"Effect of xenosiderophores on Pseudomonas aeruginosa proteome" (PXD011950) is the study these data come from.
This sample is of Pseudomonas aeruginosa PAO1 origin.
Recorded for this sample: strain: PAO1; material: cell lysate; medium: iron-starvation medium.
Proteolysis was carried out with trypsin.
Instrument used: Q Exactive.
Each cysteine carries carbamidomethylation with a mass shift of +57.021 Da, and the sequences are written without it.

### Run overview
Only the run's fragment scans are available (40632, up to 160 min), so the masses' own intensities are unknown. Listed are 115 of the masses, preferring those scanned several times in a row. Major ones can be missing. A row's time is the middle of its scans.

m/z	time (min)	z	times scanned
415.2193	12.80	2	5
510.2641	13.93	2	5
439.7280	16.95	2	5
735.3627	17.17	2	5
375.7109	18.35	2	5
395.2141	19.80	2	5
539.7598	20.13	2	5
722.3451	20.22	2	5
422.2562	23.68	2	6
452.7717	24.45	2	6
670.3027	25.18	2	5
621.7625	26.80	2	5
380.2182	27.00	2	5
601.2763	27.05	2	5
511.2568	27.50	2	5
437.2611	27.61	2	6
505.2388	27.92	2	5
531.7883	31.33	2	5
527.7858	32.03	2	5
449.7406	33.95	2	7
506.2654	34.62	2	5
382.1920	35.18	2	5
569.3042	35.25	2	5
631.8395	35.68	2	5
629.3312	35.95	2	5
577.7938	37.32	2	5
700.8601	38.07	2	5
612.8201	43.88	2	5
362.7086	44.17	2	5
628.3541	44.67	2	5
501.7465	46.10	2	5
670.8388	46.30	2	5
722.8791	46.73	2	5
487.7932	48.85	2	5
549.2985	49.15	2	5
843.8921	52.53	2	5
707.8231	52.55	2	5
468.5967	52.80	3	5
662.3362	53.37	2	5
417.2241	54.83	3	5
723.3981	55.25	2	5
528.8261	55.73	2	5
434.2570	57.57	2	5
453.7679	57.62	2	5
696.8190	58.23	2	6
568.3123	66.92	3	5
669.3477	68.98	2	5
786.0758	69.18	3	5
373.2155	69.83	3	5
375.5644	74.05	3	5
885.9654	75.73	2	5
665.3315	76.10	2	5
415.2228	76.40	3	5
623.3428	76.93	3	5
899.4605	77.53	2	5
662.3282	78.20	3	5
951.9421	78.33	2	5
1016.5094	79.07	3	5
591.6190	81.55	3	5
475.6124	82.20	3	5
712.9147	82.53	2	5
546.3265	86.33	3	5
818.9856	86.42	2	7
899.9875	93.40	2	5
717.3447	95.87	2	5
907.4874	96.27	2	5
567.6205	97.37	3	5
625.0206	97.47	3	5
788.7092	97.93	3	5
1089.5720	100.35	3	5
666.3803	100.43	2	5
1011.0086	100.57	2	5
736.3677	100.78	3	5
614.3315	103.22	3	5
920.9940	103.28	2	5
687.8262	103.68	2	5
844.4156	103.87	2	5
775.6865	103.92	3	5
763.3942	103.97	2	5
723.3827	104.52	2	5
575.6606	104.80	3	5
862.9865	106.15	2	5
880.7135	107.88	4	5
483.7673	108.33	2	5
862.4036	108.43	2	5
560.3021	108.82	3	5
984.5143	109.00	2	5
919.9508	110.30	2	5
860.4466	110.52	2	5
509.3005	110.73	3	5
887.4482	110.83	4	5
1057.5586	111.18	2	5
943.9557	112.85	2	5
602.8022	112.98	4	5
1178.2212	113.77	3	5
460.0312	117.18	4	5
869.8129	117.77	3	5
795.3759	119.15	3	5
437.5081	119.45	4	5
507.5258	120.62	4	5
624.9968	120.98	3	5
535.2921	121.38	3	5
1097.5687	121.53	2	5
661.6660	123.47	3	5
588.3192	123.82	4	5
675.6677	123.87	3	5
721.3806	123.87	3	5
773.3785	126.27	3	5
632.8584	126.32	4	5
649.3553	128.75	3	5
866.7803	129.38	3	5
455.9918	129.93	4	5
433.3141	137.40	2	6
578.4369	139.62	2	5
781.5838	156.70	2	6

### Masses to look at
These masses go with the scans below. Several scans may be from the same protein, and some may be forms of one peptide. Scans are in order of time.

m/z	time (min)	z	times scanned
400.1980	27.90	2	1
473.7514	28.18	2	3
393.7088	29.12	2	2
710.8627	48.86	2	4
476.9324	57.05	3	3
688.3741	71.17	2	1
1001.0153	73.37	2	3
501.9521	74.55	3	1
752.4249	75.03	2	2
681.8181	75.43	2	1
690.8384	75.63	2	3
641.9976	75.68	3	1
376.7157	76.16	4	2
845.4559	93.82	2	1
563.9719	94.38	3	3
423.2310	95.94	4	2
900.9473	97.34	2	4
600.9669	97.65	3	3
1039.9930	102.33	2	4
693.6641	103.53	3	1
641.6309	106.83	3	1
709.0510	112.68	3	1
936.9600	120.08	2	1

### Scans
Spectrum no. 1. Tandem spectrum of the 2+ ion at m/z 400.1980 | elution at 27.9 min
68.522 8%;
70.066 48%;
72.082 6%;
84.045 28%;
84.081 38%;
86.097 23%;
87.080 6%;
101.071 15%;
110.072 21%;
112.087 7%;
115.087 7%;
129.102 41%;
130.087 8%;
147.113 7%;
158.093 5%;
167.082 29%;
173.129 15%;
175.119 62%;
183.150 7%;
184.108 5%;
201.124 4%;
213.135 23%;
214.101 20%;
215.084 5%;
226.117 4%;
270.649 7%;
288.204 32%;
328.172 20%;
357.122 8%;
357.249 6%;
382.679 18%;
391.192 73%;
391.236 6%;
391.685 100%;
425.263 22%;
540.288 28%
Fragment assignments: no assignments
First choice: no peptide assigned

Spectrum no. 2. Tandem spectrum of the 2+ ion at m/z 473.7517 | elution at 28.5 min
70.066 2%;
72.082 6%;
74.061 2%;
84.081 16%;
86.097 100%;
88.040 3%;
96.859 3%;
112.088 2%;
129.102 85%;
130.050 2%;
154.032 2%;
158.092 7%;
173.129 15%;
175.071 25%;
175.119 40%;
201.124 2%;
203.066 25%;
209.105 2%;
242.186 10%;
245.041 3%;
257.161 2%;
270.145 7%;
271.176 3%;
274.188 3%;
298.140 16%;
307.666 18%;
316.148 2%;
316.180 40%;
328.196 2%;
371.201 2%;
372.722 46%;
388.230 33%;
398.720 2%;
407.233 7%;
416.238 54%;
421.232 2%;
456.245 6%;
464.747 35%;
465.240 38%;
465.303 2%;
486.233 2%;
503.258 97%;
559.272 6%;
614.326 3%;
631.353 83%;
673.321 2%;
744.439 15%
Fragment assignments: 72.082 immonium V, 84.081 immonium K-NH3, 86.097 immonium L/I, 88.040 a1, 112.088 immonium R-NH3, 158.092 y1-NH3, 173.129 internal-SL-CO, 175.071 a2, 175.119 y1, 201.124 internal-SL, 203.066 b2, 242.186 internal-LK, 257.161 y2-NH3, 274.188 y2, 298.140 b3-H2O, 307.666 y5-NH3^2, 316.148 b3, 316.180 y5^2, 371.201 y3-NH3, 372.722 y6^2, 388.230 y3, 407.233 y7-H2O^2, 416.238 y7^2, 464.747 prec-H2O^2, 465.240 prec-NH3^2, 486.233 y4-NH3, 503.258 y4, 559.272 b5, 614.326 y5-NH3, 631.353 y5, 673.321 b6, 744.439 y6
First choice: DSLKDNVR - firm, 99%
Protein: DUF883 domain-containing protein (PA3040, Q9HZG8)

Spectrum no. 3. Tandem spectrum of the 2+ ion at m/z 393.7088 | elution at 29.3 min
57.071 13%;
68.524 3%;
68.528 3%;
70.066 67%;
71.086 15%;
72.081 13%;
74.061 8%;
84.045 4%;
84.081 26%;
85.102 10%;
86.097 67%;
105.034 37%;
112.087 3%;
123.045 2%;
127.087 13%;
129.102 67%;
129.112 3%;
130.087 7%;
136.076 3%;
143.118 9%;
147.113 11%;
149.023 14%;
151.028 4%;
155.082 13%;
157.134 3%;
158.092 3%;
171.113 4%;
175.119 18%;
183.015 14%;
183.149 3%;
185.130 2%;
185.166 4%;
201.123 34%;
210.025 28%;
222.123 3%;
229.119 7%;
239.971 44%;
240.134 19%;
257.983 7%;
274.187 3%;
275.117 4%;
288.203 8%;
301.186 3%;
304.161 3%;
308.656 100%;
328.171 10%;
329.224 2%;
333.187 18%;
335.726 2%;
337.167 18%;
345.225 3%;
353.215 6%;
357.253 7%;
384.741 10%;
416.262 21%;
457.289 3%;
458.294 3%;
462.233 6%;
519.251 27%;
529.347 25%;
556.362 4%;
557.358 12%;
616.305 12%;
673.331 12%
Fragment assignments: 70.066 immonium P, 84.045 immonium E-H2O, 86.097 immonium L/I, 112.087 immonium R-NH3, 129.112 immonium R, 143.118 a2, 158.092 y1-NH3, 171.113 b2, 175.119 y1, 308.656 y6^2, 333.187 y3, 337.167 y7^2, 462.233 y4, 519.251 y5, 616.305 y6, 673.331 y7
First choice: LGPGEASR - firm, 99%
Protein: Probable zinc protease (PA0372, Q9I6C2)

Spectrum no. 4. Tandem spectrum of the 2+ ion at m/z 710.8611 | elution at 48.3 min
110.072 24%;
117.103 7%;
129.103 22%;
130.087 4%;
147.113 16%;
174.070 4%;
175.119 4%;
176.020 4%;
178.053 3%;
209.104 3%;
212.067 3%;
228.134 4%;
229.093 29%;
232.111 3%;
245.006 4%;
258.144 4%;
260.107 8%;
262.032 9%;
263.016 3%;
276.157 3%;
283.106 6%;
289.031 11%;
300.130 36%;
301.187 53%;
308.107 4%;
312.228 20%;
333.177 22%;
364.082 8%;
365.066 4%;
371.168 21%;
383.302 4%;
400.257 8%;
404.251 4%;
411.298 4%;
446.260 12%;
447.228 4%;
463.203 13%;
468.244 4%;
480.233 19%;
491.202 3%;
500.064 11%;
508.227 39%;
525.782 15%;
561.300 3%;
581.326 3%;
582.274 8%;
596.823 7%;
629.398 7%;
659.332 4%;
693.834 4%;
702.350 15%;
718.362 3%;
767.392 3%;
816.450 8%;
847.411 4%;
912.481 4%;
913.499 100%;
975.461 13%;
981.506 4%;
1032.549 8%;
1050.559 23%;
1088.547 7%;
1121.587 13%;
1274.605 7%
Fragment assignments: 110.072 immonium H, 129.103 y1-H2O, 130.087 y1-NH3, 147.113 y1, 209.104 internal-AH, 212.067 b2-NH3, 229.093 b2, 258.144 y2-H2O, 276.157 y2, 283.106 b3-NH3, 300.130 b3, 333.177 y3, 371.168 b4, 446.260 y4, 468.244 internal-PIEQ, 480.233 a5, 491.202 b5-NH3, 508.227 b5, 525.782 y9^2, 561.300 y10^2, 581.326 internal-PIEQI, 596.823 y11^2, 702.350 prec-NH3^2, 718.362 b7, 816.450 y7, 847.411 b8, 913.499 y8, 975.461 b9, 1032.549 y9-H2O, 1050.559 y9, 1088.547 b10, 1121.587 y10, 1274.605 b12
First choice: NNAAHPIEQIGEK - firm, 99%
Protein: Ketol-acid reductoisomerase (NADP(+)) (ilvC, Q9HVA2)

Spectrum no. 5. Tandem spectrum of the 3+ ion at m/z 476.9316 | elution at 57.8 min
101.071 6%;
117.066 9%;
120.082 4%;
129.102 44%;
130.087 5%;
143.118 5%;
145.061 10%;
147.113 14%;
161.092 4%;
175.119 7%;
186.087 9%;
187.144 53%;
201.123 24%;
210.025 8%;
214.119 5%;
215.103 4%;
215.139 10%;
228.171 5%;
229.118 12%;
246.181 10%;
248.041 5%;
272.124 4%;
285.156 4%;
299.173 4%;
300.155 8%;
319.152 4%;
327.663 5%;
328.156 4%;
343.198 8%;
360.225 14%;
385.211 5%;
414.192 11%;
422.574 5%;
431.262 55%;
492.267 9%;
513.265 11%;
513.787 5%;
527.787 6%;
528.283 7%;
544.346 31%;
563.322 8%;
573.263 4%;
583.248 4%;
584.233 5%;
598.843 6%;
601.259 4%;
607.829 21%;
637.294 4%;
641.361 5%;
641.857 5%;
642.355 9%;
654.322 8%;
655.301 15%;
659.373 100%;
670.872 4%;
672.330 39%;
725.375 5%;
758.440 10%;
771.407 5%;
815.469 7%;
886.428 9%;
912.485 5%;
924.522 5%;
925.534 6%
Fragment assignments: 117.066 a2, 129.102 y1-H2O, 130.087 y1-NH3, 145.061 b2, 147.113 y1, 641.857 y13^2, 642.355 y13^2 13C, 924.522 y9, 925.534 y9 13C
First choice: SGSATVAKAEAHGLK as its M+2 isotope - speculative, 25% / LNRDQREASLVK - speculative, 15%
The evidence is split between these peptides.
Protein: Ketol-acid reductoisomerase (NADP(+)) (ilvC, Q9HVA2), if the peptide is right

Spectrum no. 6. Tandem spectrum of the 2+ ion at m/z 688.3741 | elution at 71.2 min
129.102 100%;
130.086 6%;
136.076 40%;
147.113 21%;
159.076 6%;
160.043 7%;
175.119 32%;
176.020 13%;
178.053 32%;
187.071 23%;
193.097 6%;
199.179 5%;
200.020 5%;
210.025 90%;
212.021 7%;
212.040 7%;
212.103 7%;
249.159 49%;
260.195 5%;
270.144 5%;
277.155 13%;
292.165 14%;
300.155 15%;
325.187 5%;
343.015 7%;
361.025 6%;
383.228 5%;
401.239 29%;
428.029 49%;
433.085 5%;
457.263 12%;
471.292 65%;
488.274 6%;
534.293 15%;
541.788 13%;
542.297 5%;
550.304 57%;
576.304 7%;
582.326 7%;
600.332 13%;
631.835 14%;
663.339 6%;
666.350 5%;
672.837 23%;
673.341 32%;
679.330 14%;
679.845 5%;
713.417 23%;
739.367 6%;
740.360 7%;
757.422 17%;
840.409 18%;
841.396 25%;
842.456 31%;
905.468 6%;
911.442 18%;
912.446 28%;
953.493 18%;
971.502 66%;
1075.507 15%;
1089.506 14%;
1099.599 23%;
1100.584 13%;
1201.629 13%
Fragment assignments: 129.102 y1-H2O, 130.086 y1-NH3, 136.076 immonium Y, 147.113 y1, 249.159 a2, 260.195 y2, 277.155 b2, 325.187 internal-PNL, 471.292 y4, 534.293 b4, 541.788 y9-NH3^2, 550.304 y9^2, 582.326 y5-H2O, 600.332 y5, 631.835 y10^2, 663.339 b5, 713.417 y6, 842.456 y7, 905.468 b7, 953.493 y8-H2O, 971.502 y8, 1099.599 y9
First choice: LYKEEIEPNLK - firm, 99%
Protein: Ketol-acid reductoisomerase (NADP(+)) (ilvC, Q9HVA2)

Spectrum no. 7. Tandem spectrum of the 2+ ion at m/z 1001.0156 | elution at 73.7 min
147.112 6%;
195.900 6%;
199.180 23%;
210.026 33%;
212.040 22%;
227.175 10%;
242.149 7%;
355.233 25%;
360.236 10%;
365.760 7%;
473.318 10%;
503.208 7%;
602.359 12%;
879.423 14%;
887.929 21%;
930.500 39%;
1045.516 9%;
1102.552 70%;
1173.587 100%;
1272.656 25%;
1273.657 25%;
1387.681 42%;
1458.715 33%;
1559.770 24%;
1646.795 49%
Fragment assignments: 147.112 y1, 199.180 a2, 227.175 b2, 242.149 internal-LQ, 355.233 b3, 360.236 y3, 473.318 y4, 602.359 y5, 879.423 y17-NH3^2, 887.929 y17^2, 930.500 y8, 1045.516 y9, 1102.552 y10, 1173.587 y11, 1272.656 y12, 1273.657 y12 13C, 1387.681 y13, 1458.715 y14, 1559.770 y15, 1646.795 y16
First choice: LLQSTADVAGDQAEEIRGK - firm, 99%
Protein: DUF883 domain-containing protein (PA3040, Q9HZG8)

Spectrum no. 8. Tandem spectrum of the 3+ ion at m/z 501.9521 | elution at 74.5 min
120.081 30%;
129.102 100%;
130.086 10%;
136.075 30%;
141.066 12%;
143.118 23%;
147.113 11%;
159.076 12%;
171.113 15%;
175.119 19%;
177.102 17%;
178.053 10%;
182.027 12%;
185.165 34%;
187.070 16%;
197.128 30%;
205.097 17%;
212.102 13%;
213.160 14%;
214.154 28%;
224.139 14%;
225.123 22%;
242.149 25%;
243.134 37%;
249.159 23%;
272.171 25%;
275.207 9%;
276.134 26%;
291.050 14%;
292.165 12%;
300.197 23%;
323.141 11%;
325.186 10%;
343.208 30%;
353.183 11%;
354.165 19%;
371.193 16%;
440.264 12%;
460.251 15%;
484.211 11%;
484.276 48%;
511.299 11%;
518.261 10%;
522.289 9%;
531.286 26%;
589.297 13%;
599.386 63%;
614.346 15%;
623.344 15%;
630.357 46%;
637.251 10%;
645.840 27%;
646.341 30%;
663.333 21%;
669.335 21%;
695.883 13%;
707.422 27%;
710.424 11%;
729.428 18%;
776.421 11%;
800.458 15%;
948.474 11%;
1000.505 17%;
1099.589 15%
Compared with scan 6, the neutral mass is about 128.10 Da heavier. The peaks in common include that scan's b5 and y1. Moved by the same mass, divided by the ion's charge: that scan's y4 to 599.386 (y5 here), y8 to 1099.589 (y9 here), y9^2 to 614.346 (y10^2 here), y10^2 to 695.883 (y11^2 here).
Fragment assignments: 129.102 y1-H2O, 130.086 y1-NH3, 136.075 immonium Y, 147.113 y1, 249.159 a2, 275.207 y2, 300.197 y5^2, 599.386 y5, 614.346 y10^2, 663.333 b5, 695.883 y11^2, 710.424 y6-H2O, 776.421 b6, 1099.589 y9
First choice: LYKEEIEPNLKK - firm, 99%
Protein: Ketol-acid reductoisomerase (NADP(+)) (ilvC, Q9HVA2)

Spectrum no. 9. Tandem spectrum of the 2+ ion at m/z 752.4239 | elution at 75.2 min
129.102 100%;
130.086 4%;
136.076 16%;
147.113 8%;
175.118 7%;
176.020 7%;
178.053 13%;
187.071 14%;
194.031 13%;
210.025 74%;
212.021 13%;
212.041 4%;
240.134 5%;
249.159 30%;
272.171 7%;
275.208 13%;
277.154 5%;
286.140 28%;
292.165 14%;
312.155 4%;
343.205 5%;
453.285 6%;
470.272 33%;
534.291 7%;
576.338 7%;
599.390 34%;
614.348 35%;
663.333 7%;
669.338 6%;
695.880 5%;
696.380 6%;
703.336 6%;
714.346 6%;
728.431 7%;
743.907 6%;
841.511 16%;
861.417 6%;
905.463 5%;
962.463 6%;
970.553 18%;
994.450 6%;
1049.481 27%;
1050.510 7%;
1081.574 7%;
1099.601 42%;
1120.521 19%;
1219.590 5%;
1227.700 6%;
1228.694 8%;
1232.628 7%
Same neutral mass as scan 8, in a different charge state. The peaks in common include that scan's b5, y1, y2, y5, y9, y10^2 and y11^2.
Fragment assignments: 129.102 y1-H2O, 130.086 y1-NH3, 136.076 immonium Y, 147.113 y1, 249.159 a2, 275.208 y2, 277.154 b2, 453.285 internal-PNLK, 534.291 b4, 599.390 y5, 614.348 y10^2, 663.333 b5, 695.880 y11^2, 696.380 y11^2 13C, 728.431 y6, 743.907 prec-NH3^2, 841.511 y7, 905.463 b7, 970.553 y8, 1081.574 y9-H2O, 1099.601 y9, 1227.700 y10, 1228.694 y10 13C
First choice: LYKEEIEPNLKK - firm, 99%
Protein: Ketol-acid reductoisomerase (NADP(+)) (ilvC, Q9HVA2)
Probable co-eluting peptide: GEVVASTFDEPPTR (2+), giving 175.118 y1, 187.071 b2, 286.140 b3, 470.272 y4, 714.346 y6, 962.463 y8, 1120.521 y10, 1219.590 y11

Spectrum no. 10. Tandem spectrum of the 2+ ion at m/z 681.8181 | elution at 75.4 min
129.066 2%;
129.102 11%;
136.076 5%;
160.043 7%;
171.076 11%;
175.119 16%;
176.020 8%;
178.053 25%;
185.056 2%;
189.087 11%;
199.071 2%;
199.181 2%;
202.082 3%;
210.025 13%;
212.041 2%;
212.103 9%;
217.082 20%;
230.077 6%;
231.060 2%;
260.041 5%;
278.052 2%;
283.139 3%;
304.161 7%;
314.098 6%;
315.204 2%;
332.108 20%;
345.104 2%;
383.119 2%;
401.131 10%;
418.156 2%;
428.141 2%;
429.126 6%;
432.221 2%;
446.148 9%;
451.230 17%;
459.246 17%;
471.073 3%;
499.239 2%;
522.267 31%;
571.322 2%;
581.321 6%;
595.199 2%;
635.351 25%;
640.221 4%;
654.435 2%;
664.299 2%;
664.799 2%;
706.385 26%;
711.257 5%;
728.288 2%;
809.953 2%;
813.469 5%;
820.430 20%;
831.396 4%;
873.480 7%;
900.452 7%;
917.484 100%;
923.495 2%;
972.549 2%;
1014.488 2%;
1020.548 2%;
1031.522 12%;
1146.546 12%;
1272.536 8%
Fragment assignments: 175.119 y1, 189.087 a2, 199.071 b2-H2O, 202.082 internal-DN-CO, 212.103 internal-NP, 217.082 b2, 230.077 internal-DN, 231.060 internal-DD, 283.139 internal-PNA, 304.161 y2, 314.098 b3-H2O, 332.108 b3, 345.104 internal-DDN, 418.156 a4, 428.141 b4-H2O, 429.126 b4-NH3, 446.148 b4, 451.230 y3, 459.246 y8^2, 522.267 y4, 635.351 y5, 640.221 b6-NH3, 706.385 y6, 711.257 b7-NH3, 728.288 b7, 820.430 y7, 900.452 y8-NH3, 917.484 y8, 1031.522 y9, 1146.546 y10
First choice: TDDNPNALAFER - firm, 99%
Protein: Probable zinc protease (PA0372, Q9I6C2)

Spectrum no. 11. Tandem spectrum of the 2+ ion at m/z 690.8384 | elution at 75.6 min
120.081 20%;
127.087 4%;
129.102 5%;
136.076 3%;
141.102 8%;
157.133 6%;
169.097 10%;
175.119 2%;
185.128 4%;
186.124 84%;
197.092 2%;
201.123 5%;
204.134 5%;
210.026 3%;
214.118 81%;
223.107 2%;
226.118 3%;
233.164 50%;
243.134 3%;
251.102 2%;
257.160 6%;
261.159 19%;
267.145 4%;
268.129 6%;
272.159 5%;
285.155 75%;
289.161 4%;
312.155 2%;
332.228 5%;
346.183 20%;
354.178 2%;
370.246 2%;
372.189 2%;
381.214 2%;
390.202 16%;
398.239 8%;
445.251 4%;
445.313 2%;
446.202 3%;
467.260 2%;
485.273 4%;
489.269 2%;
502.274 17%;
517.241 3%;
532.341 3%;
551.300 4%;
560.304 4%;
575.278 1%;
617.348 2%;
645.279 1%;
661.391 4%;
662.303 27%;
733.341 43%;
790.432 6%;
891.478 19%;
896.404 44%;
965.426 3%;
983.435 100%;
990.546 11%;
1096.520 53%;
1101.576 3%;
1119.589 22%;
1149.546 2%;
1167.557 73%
Fragment assignments: 136.076 immonium Y, 157.133 internal-AL-CO, 175.119 y1, 185.128 internal-AL, 186.124 a2, 197.092 b2-NH3, 201.123 internal-LS, 214.118 b2, 223.107 internal-SY-CO, 251.102 internal-SY, 257.160 a3, 267.145 b3-H2O, 268.129 b3-NH3, 272.159 internal-ALS, 285.155 b3, 289.161 y3, 346.183 y4, 370.246 a4, 381.214 b4-NH3, 398.239 b4, 445.251 y5, 467.260 b5-H2O, 485.273 b5, 502.274 y6, 575.278 y12-H2O^2, 645.279 y7-NH3, 662.303 y7, 733.341 y8, 896.404 y9, 965.426 y10-H2O, 983.435 y10, 1096.520 y11, 1167.557 y12
First choice: NVALSYACGVGGGR - firm, 99%
Protein: Ketol-acid reductoisomerase (NADP(+)) (ilvC, Q9HVA2)
Probable co-eluting peptide: FIEVTEESLKGK (2+), giving 204.134 y2, 261.159 b2, 332.228 y3, 390.202 b3, 445.313 y4, 489.269 b4, 532.341 y5, 661.391 y6, 790.432 y7, 891.478 y8, 990.546 y9, 1119.589 y10

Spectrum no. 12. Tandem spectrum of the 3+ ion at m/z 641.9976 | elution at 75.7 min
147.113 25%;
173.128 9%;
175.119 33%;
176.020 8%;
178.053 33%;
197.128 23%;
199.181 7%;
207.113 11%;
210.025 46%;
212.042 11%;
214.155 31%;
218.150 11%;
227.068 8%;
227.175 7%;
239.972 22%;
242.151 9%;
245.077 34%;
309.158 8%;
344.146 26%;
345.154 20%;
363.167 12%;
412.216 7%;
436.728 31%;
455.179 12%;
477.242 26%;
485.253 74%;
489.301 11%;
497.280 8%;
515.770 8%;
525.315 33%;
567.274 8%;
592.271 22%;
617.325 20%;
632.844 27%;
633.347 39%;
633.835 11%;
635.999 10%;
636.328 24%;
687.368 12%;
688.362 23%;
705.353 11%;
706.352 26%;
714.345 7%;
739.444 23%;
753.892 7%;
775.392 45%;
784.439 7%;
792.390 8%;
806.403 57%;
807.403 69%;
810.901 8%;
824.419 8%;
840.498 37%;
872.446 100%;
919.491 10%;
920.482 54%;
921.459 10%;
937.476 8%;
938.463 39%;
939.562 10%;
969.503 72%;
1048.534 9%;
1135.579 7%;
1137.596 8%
Fragment assignments: 175.119 y1, 214.155 a2, 242.151 b2, 309.158 internal-NPP, 344.146 internal-LDD, 412.216 b7-H2O^2, 436.728 y8^2, 455.179 b4-NH3, 485.253 y9^2, 567.274 b5-H2O, 617.325 y5, 635.999 prec-H2O^3, 636.328 prec-NH3^3, 688.362 y6, 775.392 y7, 824.419 b7-NH3, 872.446 y8, 937.476 b8-H2O, 938.463 b8-NH3, 969.503 y9
First choice: QLDDLKQNPPSAAEIER - firm, 99%
Protein: Probable zinc protease (PA0372, Q9I6C2)
Probable co-eluting peptide: FSQLTLDGSGTR (2+), giving 363.167 b3, 477.242 y5, 592.271 y6, 705.353 y7, 806.403 y8, 919.491 y9

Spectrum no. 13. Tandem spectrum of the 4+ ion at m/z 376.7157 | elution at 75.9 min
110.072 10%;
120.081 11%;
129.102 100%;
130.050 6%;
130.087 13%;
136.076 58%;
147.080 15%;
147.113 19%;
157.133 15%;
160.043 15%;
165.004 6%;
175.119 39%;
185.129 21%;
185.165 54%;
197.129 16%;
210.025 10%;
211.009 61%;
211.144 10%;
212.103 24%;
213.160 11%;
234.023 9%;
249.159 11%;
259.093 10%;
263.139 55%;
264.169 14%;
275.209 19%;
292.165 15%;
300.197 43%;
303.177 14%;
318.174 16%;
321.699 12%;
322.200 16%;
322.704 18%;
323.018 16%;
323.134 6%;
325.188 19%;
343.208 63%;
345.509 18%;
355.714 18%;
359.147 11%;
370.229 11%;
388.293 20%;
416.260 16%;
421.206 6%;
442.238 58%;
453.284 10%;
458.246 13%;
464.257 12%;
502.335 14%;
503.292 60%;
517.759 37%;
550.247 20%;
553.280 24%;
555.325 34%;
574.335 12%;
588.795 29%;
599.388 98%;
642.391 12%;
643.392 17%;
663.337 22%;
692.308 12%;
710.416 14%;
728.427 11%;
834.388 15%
Same neutral mass as scan 9, at another charge. Shared peaks include that scan's b5, y1, y2, y5 and y6.
Fragment assignments: 129.102 y1-H2O, 130.087 y1-NH3, 136.076 immonium Y, 147.113 y1, 249.159 a2, 275.209 y2, 300.197 y5^2, 325.188 internal-PNL, 355.714 y6-H2O^2, 388.293 y3, 421.206 internal-YKE, 453.284 internal-PNLK, 464.257 y11^3, 502.335 y4, 550.247 internal-YKEE, 599.388 y5, 663.337 b5, 710.416 y6-H2O, 728.427 y6
First choice: LYKEEIEPNLKK - firm, 99%
Protein: Ketol-acid reductoisomerase (NADP(+)) (ilvC, Q9HVA2)

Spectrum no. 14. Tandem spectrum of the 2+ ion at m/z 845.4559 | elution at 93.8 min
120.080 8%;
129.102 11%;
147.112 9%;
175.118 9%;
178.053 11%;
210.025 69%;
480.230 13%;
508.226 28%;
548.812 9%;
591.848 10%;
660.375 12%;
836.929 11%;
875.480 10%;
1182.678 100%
Against scan 4, the neutral mass is about 269.19 Da heavier. The peaks in common include that scan's b5. Shifted by that mass, divided by the ion's charge: that scan's y8 to 1182.678 (y10 here), y9^2 to 660.375 (y11^2 here).
Fragment assignments: 175.118 y1, 480.230 a5, 508.226 b5, 591.848 y10^2, 660.375 y11^2, 836.929 prec-NH3^2, 1182.678 y10
First choice: NNAAHPIEQIGEKLR - tentative, 60%
Protein: Ketol-acid reductoisomerase (NADP(+)) (ilvC, Q9HVA2), if the peptide is right

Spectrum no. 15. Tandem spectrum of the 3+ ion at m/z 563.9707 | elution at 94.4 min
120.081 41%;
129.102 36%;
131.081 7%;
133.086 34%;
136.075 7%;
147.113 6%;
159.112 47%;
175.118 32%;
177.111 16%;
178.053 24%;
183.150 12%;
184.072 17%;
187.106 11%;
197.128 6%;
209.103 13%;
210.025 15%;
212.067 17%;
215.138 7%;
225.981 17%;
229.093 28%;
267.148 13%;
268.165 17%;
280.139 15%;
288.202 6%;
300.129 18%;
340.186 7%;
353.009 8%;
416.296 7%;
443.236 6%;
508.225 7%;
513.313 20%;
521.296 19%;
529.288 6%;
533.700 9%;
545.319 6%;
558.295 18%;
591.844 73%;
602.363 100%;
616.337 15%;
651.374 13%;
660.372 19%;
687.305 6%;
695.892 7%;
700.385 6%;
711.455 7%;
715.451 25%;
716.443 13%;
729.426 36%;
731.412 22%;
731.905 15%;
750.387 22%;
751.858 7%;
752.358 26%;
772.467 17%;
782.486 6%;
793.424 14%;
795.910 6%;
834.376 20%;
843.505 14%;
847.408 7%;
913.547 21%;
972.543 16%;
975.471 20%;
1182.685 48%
Against scan 4, the neutral mass is about 269.18 Da heavier. The peaks in common include scan 4's b2, b3, b5, b8 and b9. Shifted by that mass, divided by the ion's charge: that scan's y1 to 416.296 (y3 here), y3 to 602.363 (y5 here), y4 to 715.451 (y6 here), y8 to 1182.685 (y10 here), y9^2 to 660.372 (y11^2 here).
Fragment assignments: 175.118 y1, 209.103 internal-AH, 212.067 b2-NH3, 229.093 b2, 280.139 internal-AAH, 288.202 y2, 300.129 b3, 340.186 internal-PIE, 416.296 y3, 508.225 b5, 558.295 prec-NH3^3, 591.844 y10^2, 602.363 y5, 651.374 y11-H2O^2, 660.372 y11^2, 695.892 y12^2, 715.451 y6, 731.412 y13^2, 843.505 y7, 847.408 b8, 972.543 y8, 975.471 b9, 1182.685 y10
First choice: NNAAHPIEQIGEKLR - firm, 99%
Protein: Ketol-acid reductoisomerase (NADP(+)) (ilvC, Q9HVA2)

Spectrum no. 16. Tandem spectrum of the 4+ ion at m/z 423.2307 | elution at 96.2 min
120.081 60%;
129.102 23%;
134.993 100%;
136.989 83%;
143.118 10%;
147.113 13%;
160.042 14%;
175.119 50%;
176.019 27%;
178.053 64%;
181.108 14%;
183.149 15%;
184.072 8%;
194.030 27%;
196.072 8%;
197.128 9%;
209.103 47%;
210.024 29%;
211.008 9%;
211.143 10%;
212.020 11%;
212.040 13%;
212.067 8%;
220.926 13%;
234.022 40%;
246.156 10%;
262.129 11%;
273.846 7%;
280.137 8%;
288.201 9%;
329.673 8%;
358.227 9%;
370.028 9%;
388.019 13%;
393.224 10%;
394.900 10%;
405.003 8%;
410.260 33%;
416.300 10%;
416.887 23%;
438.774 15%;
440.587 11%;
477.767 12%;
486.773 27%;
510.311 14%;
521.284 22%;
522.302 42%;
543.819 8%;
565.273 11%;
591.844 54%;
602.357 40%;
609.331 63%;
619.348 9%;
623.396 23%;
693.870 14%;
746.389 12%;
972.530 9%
The same neutral mass as scan 15, in a different charge state, but 2 min later. The peaks in common include that scan's y1, y2, y3, y5, y8 and y10^2.
Fragment assignments: 175.119 y1, 212.067 b2-NH3, 288.201 y2, 358.227 y6^2, 394.900 y10^3, 416.300 y3, 440.587 y11^3, 477.767 y8-H2O^2, 486.773 y8^2, 591.844 y10^2, 602.357 y5, 972.530 y8
First choice: NNAAHPIEQIGEKLR - firm, 99%
Protein: Ketol-acid reductoisomerase (NADP(+)) (ilvC, Q9HVA2)

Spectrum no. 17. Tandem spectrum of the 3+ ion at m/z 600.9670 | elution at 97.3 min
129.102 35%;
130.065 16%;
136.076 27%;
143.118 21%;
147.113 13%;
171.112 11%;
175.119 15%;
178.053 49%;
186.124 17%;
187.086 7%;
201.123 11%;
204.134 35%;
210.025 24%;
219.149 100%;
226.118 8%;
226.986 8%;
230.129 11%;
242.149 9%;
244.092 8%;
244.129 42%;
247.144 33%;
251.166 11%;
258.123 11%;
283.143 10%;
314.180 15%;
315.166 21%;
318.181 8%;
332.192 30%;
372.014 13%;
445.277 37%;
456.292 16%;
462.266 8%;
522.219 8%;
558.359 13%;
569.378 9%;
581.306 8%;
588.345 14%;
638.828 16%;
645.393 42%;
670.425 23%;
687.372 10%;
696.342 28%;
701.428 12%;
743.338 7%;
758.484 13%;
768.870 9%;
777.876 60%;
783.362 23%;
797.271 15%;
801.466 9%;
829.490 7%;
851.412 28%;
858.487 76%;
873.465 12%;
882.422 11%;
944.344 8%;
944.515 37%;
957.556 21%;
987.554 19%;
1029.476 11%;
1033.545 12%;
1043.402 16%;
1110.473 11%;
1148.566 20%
Fragment assignments: 129.102 y1-H2O, 136.076 immonium Y, 147.113 y1, 186.124 y2-H2O, 201.123 internal-LS, 204.134 y2, 219.149 a2, 242.149 internal-IQ, 244.129 internal-DK, 247.144 b2, 314.180 y3-H2O, 315.166 y3-NH3, 332.192 y3, 445.277 y4, 522.219 internal-YDKD, 558.359 y5, 638.828 y11^2, 645.393 y6, 696.342 y12^2, 758.484 y7, 768.870 y13-H2O^2, 777.876 y13^2, 851.412 y14^2, 1033.545 y9, 1043.402 b8, 1148.566 y10
First choice: VFYDKDCDLSIIQGK - firm, 99%
Protein: Ketol-acid reductoisomerase (NADP(+)) (ilvC, Q9HVA2)

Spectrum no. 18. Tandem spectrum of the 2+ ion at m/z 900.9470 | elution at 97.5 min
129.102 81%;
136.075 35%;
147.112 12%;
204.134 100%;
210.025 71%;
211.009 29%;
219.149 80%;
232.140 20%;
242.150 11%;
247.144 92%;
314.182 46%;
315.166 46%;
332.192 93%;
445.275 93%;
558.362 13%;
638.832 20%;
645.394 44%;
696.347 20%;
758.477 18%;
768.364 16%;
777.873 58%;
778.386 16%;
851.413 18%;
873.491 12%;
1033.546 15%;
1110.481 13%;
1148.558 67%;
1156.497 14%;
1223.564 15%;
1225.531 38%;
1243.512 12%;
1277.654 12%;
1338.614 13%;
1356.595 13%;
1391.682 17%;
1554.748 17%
Same neutral mass as scan 17, in a different charge state and at about the same time. Shared peaks include that scan's y6, y7, y9, y10, y11^2, y12^2, y13^2 and y14^2.
Fragment assignments: 129.102 y1-H2O, 136.075 immonium Y, 147.112 y1, 204.134 y2, 219.149 a2, 242.150 internal-IQ, 247.144 b2, 314.182 y3-H2O, 315.166 y3-NH3, 332.192 y3, 445.275 y4, 558.362 y5, 638.832 y11^2, 645.394 y6, 696.347 y12^2, 758.477 y7, 768.364 b6, 777.873 y13^2, 851.413 y14^2, 873.491 y8, 1033.546 y9, 1148.558 y10, 1156.497 b9, 1225.531 b10-H2O, 1243.512 b10, 1338.614 b11-H2O, 1356.595 b11, 1391.682 y12, 1554.748 y13
First choice: VFYDKDCDLSIIQGK - firm, 99%
Protein: Ketol-acid reductoisomerase (NADP(+)) (ilvC, Q9HVA2)

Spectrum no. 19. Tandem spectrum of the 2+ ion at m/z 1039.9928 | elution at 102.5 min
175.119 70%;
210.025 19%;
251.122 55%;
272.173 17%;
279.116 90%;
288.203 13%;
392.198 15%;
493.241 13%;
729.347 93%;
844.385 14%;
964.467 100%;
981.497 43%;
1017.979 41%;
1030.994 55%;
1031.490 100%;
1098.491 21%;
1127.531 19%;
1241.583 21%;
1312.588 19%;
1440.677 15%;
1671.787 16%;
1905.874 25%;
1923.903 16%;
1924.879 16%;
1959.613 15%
Fragment assignments: 175.119 y1, 251.122 a2, 279.116 b2, 392.198 b3, 493.241 b4, 729.347 y13^2, 844.385 y15^2, 964.467 y8-NH3, 981.497 y8, 1030.994 prec-H2O^2, 1031.490 prec-NH3^2, 1098.491 b10, 1127.531 y9-NH3, 1241.583 y10-NH3, 1312.588 y11-NH3, 1440.677 y13-NH3
First choice: MFITEGAANYPSMTAYRR - good, 90%
Protein: Ketol-acid reductoisomerase (NADP(+)) (ilvC, Q9HVA2)

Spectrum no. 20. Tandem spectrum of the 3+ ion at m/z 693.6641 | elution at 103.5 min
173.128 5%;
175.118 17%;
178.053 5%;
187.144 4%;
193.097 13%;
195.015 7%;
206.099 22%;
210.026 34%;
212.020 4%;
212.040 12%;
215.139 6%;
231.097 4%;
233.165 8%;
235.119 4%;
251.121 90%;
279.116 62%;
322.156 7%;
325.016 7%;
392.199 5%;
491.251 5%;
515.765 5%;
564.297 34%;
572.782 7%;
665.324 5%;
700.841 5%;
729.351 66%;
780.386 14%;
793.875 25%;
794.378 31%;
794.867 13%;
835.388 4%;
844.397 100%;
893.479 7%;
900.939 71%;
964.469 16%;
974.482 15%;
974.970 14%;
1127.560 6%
The same neutral mass as scan 19, in a different charge state. Shared peaks include scan 19's b2, b3, y1, y13^2 and y15^2.
Fragment assignments: 175.118 y1, 187.144 internal-IT-CO, 215.139 internal-IT, 231.097 internal-TE, 251.121 a2, 279.116 b2, 392.199 b3, 491.251 y8^2, 572.782 y9^2, 665.324 y11^2, 700.841 y12^2, 729.351 y13^2, 780.386 y6-NH3, 793.875 y14^2, 794.378 y14^2 13C, 835.388 y15-H2O^2, 844.397 y15^2, 900.939 y16^2, 964.469 y8-NH3, 974.482 y17^2
First choice: MFITEGAANYPSMTAYRR - firm, 99%
Protein: Ketol-acid reductoisomerase (NADP(+)) (ilvC, Q9HVA2)

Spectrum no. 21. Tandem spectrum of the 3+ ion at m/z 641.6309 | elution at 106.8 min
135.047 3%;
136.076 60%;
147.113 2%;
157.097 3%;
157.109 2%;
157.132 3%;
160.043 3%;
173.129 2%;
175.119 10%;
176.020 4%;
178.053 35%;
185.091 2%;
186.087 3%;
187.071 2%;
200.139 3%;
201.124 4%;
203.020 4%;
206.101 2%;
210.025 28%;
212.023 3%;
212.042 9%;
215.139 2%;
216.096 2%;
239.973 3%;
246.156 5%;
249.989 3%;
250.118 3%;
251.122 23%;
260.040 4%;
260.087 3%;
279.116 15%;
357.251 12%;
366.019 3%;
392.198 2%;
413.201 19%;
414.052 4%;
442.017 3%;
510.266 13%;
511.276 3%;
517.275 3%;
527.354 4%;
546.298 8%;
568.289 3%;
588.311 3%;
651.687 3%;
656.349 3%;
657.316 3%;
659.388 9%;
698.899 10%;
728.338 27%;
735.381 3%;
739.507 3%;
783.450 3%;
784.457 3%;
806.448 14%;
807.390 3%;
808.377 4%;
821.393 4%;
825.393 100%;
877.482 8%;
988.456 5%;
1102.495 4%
Compared with scan 20, the neutral mass is about 156.10 Da lighter. Shared peaks include scan 20's b2, b3 and y1. Shifted by that mass, divided by the ion's charge: that scan's y8^2 to 413.201 (y7^2 here).
Fragment assignments: 136.076 immonium Y, 157.097 internal-PS-CO, 157.109 y1-H2O, 175.119 y1, 185.091 internal-PS, 186.087 internal-AN, 187.071 internal-EG, 215.139 internal-IT, 251.122 a2, 279.116 b2, 392.198 b3, 413.201 y7^2, 510.266 y4, 728.338 y6, 807.390 y7-H2O, 808.377 y7-NH3, 821.393 b8, 825.393 y7, 988.456 y8, 1102.495 y9
First choice: MFITEGAANYPSMTAYR - firm, 98%
Protein: Ketol-acid reductoisomerase (NADP(+)) (ilvC, Q9HVA2)
Probable co-eluting peptide: SGDFAFLVNASR (2+), giving 260.087 b3, 546.298 y5, 659.388 y6, 806.448 y7

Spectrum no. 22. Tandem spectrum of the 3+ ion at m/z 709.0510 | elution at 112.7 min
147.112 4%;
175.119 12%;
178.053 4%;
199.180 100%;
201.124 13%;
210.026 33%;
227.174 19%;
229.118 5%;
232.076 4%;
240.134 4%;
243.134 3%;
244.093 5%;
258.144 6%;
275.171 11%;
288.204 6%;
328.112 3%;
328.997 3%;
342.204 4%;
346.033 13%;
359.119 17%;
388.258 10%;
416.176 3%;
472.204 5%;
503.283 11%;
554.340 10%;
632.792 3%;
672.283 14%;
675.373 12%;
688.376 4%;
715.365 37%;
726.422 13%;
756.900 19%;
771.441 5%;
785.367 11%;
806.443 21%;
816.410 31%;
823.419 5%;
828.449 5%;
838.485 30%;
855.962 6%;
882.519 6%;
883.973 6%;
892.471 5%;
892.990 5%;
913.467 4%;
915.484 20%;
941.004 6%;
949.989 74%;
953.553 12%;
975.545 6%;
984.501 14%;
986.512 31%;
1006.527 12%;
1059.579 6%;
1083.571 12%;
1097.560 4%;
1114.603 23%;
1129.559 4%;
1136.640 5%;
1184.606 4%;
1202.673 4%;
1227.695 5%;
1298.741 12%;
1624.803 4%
Fragment assignments: 147.112 y1, 199.180 a2, 201.124 internal-VT, 227.174 b2, 229.118 internal-ID, 243.134 internal-LE, 244.093 internal-DQ, 258.144 y2-NH3, 275.171 y2, 328.112 internal-PDD, 342.204 b3, 359.119 internal-DQD, 388.258 y3, 472.204 internal-IDQD, 503.283 y4, 715.365 y6, 816.410 y7, 828.449 y15^2, 883.973 y16-NH3^2, 892.471 y16^2, 915.484 y8, 949.989 y17^2, 986.512 y9, 1006.527 y18^2, 1114.603 y10, 1227.695 y11, 1298.741 y12
First choice: LIDQDLEALKAVTPDDIQK - firm, 99%
Protein: Probable zinc protease (PA0372, Q9I6C2)

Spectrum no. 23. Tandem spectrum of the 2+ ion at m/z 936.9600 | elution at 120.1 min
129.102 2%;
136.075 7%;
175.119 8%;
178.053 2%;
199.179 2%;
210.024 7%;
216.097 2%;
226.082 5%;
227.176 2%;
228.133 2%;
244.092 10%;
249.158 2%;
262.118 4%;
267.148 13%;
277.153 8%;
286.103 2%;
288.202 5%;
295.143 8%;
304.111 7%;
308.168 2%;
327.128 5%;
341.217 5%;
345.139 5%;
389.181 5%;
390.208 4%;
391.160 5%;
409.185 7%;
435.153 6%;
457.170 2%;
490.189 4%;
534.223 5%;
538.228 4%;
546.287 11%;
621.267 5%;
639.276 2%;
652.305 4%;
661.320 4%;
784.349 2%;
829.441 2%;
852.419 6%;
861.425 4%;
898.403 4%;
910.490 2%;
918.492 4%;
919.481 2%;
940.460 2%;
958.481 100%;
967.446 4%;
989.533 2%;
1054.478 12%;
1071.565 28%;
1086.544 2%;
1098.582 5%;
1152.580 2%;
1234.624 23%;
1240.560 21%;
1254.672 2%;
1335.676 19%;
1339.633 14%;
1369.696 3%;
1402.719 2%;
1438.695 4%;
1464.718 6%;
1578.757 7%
Fragment assignments: 136.075 immonium Y, 175.119 y1, 216.097 internal-NE-CO, 226.082 internal-NE-H2O, 244.092 internal-NE, 249.158 internal-YL-CO, 262.118 internal-FN, 267.148 a2, 277.153 internal-YL, 288.202 y2, 295.143 b2, 327.128 internal-NET-H2O, 345.139 internal-NET, 391.160 internal-FNE, 409.185 b3, 538.228 b4, 546.287 y4, 621.267 b5-H2O, 639.276 b5, 861.425 y7, 898.403 b7-NH3, 958.481 y8, 1071.565 y9, 1234.624 y10, 1335.676 y11, 1464.718 y12, 1578.757 y13
First choice: FFNETYLPSLDEELR - good, 90%
Protein: O-antigen chain length regulator (wzz, G3XCY2)
Probable co-eluting peptide: SSEMVVWSDSLFDQSR (2+), giving 304.111 b3, 390.208 y3, 435.153 b4, 534.223 b5, 652.305 y5, 852.419 y7, 967.446 y8, 1054.478 y9, 1240.560 y10, 1339.633 y11, 1438.695 y12

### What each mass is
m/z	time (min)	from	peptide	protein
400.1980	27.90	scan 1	unassigned	-
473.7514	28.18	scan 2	DSLKDNVR	DUF883 domain-containing protein (Q9HZG8)
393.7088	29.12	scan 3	LGPGEASR	Probable zinc protease (Q9I6C2)
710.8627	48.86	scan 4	NNAAHPIEQIGEK	ilvC
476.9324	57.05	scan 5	SGSATVAKAEAHGLK as its M+2 isotope (only a guess)	ilvC, if the peptide is right
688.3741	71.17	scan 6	LYKEEIEPNLK	ilvC
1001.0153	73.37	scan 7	LLQSTADVAGDQAEEIRGK	DUF883 domain-containing protein (Q9HZG8)
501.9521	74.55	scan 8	LYKEEIEPNLKK	ilvC
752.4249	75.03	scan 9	LYKEEIEPNLKK	ilvC
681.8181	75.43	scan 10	TDDNPNALAFER	Probable zinc protease (Q9I6C2)
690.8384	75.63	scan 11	NVALSYACGVGGGR	ilvC
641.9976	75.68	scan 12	QLDDLKQNPPSAAEIER	Probable zinc protease (Q9I6C2)
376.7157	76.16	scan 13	LYKEEIEPNLKK	ilvC
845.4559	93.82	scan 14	NNAAHPIEQIGEKLR (uncertain)	ilvC, if the peptide is right
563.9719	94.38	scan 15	NNAAHPIEQIGEKLR	ilvC
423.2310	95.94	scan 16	NNAAHPIEQIGEKLR	ilvC
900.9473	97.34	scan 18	VFYDKDCDLSIIQGK	ilvC
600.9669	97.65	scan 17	VFYDKDCDLSIIQGK	ilvC
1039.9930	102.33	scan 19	MFITEGAANYPSMTAYRR	ilvC
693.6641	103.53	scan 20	MFITEGAANYPSMTAYRR	ilvC
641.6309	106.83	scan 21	MFITEGAANYPSMTAYR	ilvC
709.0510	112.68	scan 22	LIDQDLEALKAVTPDDIQK	Probable zinc protease (Q9I6C2)
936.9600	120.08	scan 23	FFNETYLPSLDEELR	wzz

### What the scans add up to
- Scans 2 and 7: 2 peptides of DUF883 domain-containing protein (PA3040, Q9HZG8). These scans cover residues 28-46 and 63-70 of its 109 residues.
- Scans 3, 10, 12 and 22: 4 peptides of Probable zinc protease (PA0372, Q9I6C2). These scans cover residues 96-103, 168-179, 367-383 and 418-436 of its 465 residues.
- Scans 4, 6, 8, 9, 11, 13, 15, 16, 17, 18, 19, 20 and 21: 8 peptides of Ketol-acid reductoisomerase (NADP(+)) (ilvC, Q9HVA2). These scans cover residues 3-17, 88-99, 162-175 and 289-321 of its 338 residues. Scans 5 and 14 may belong here too.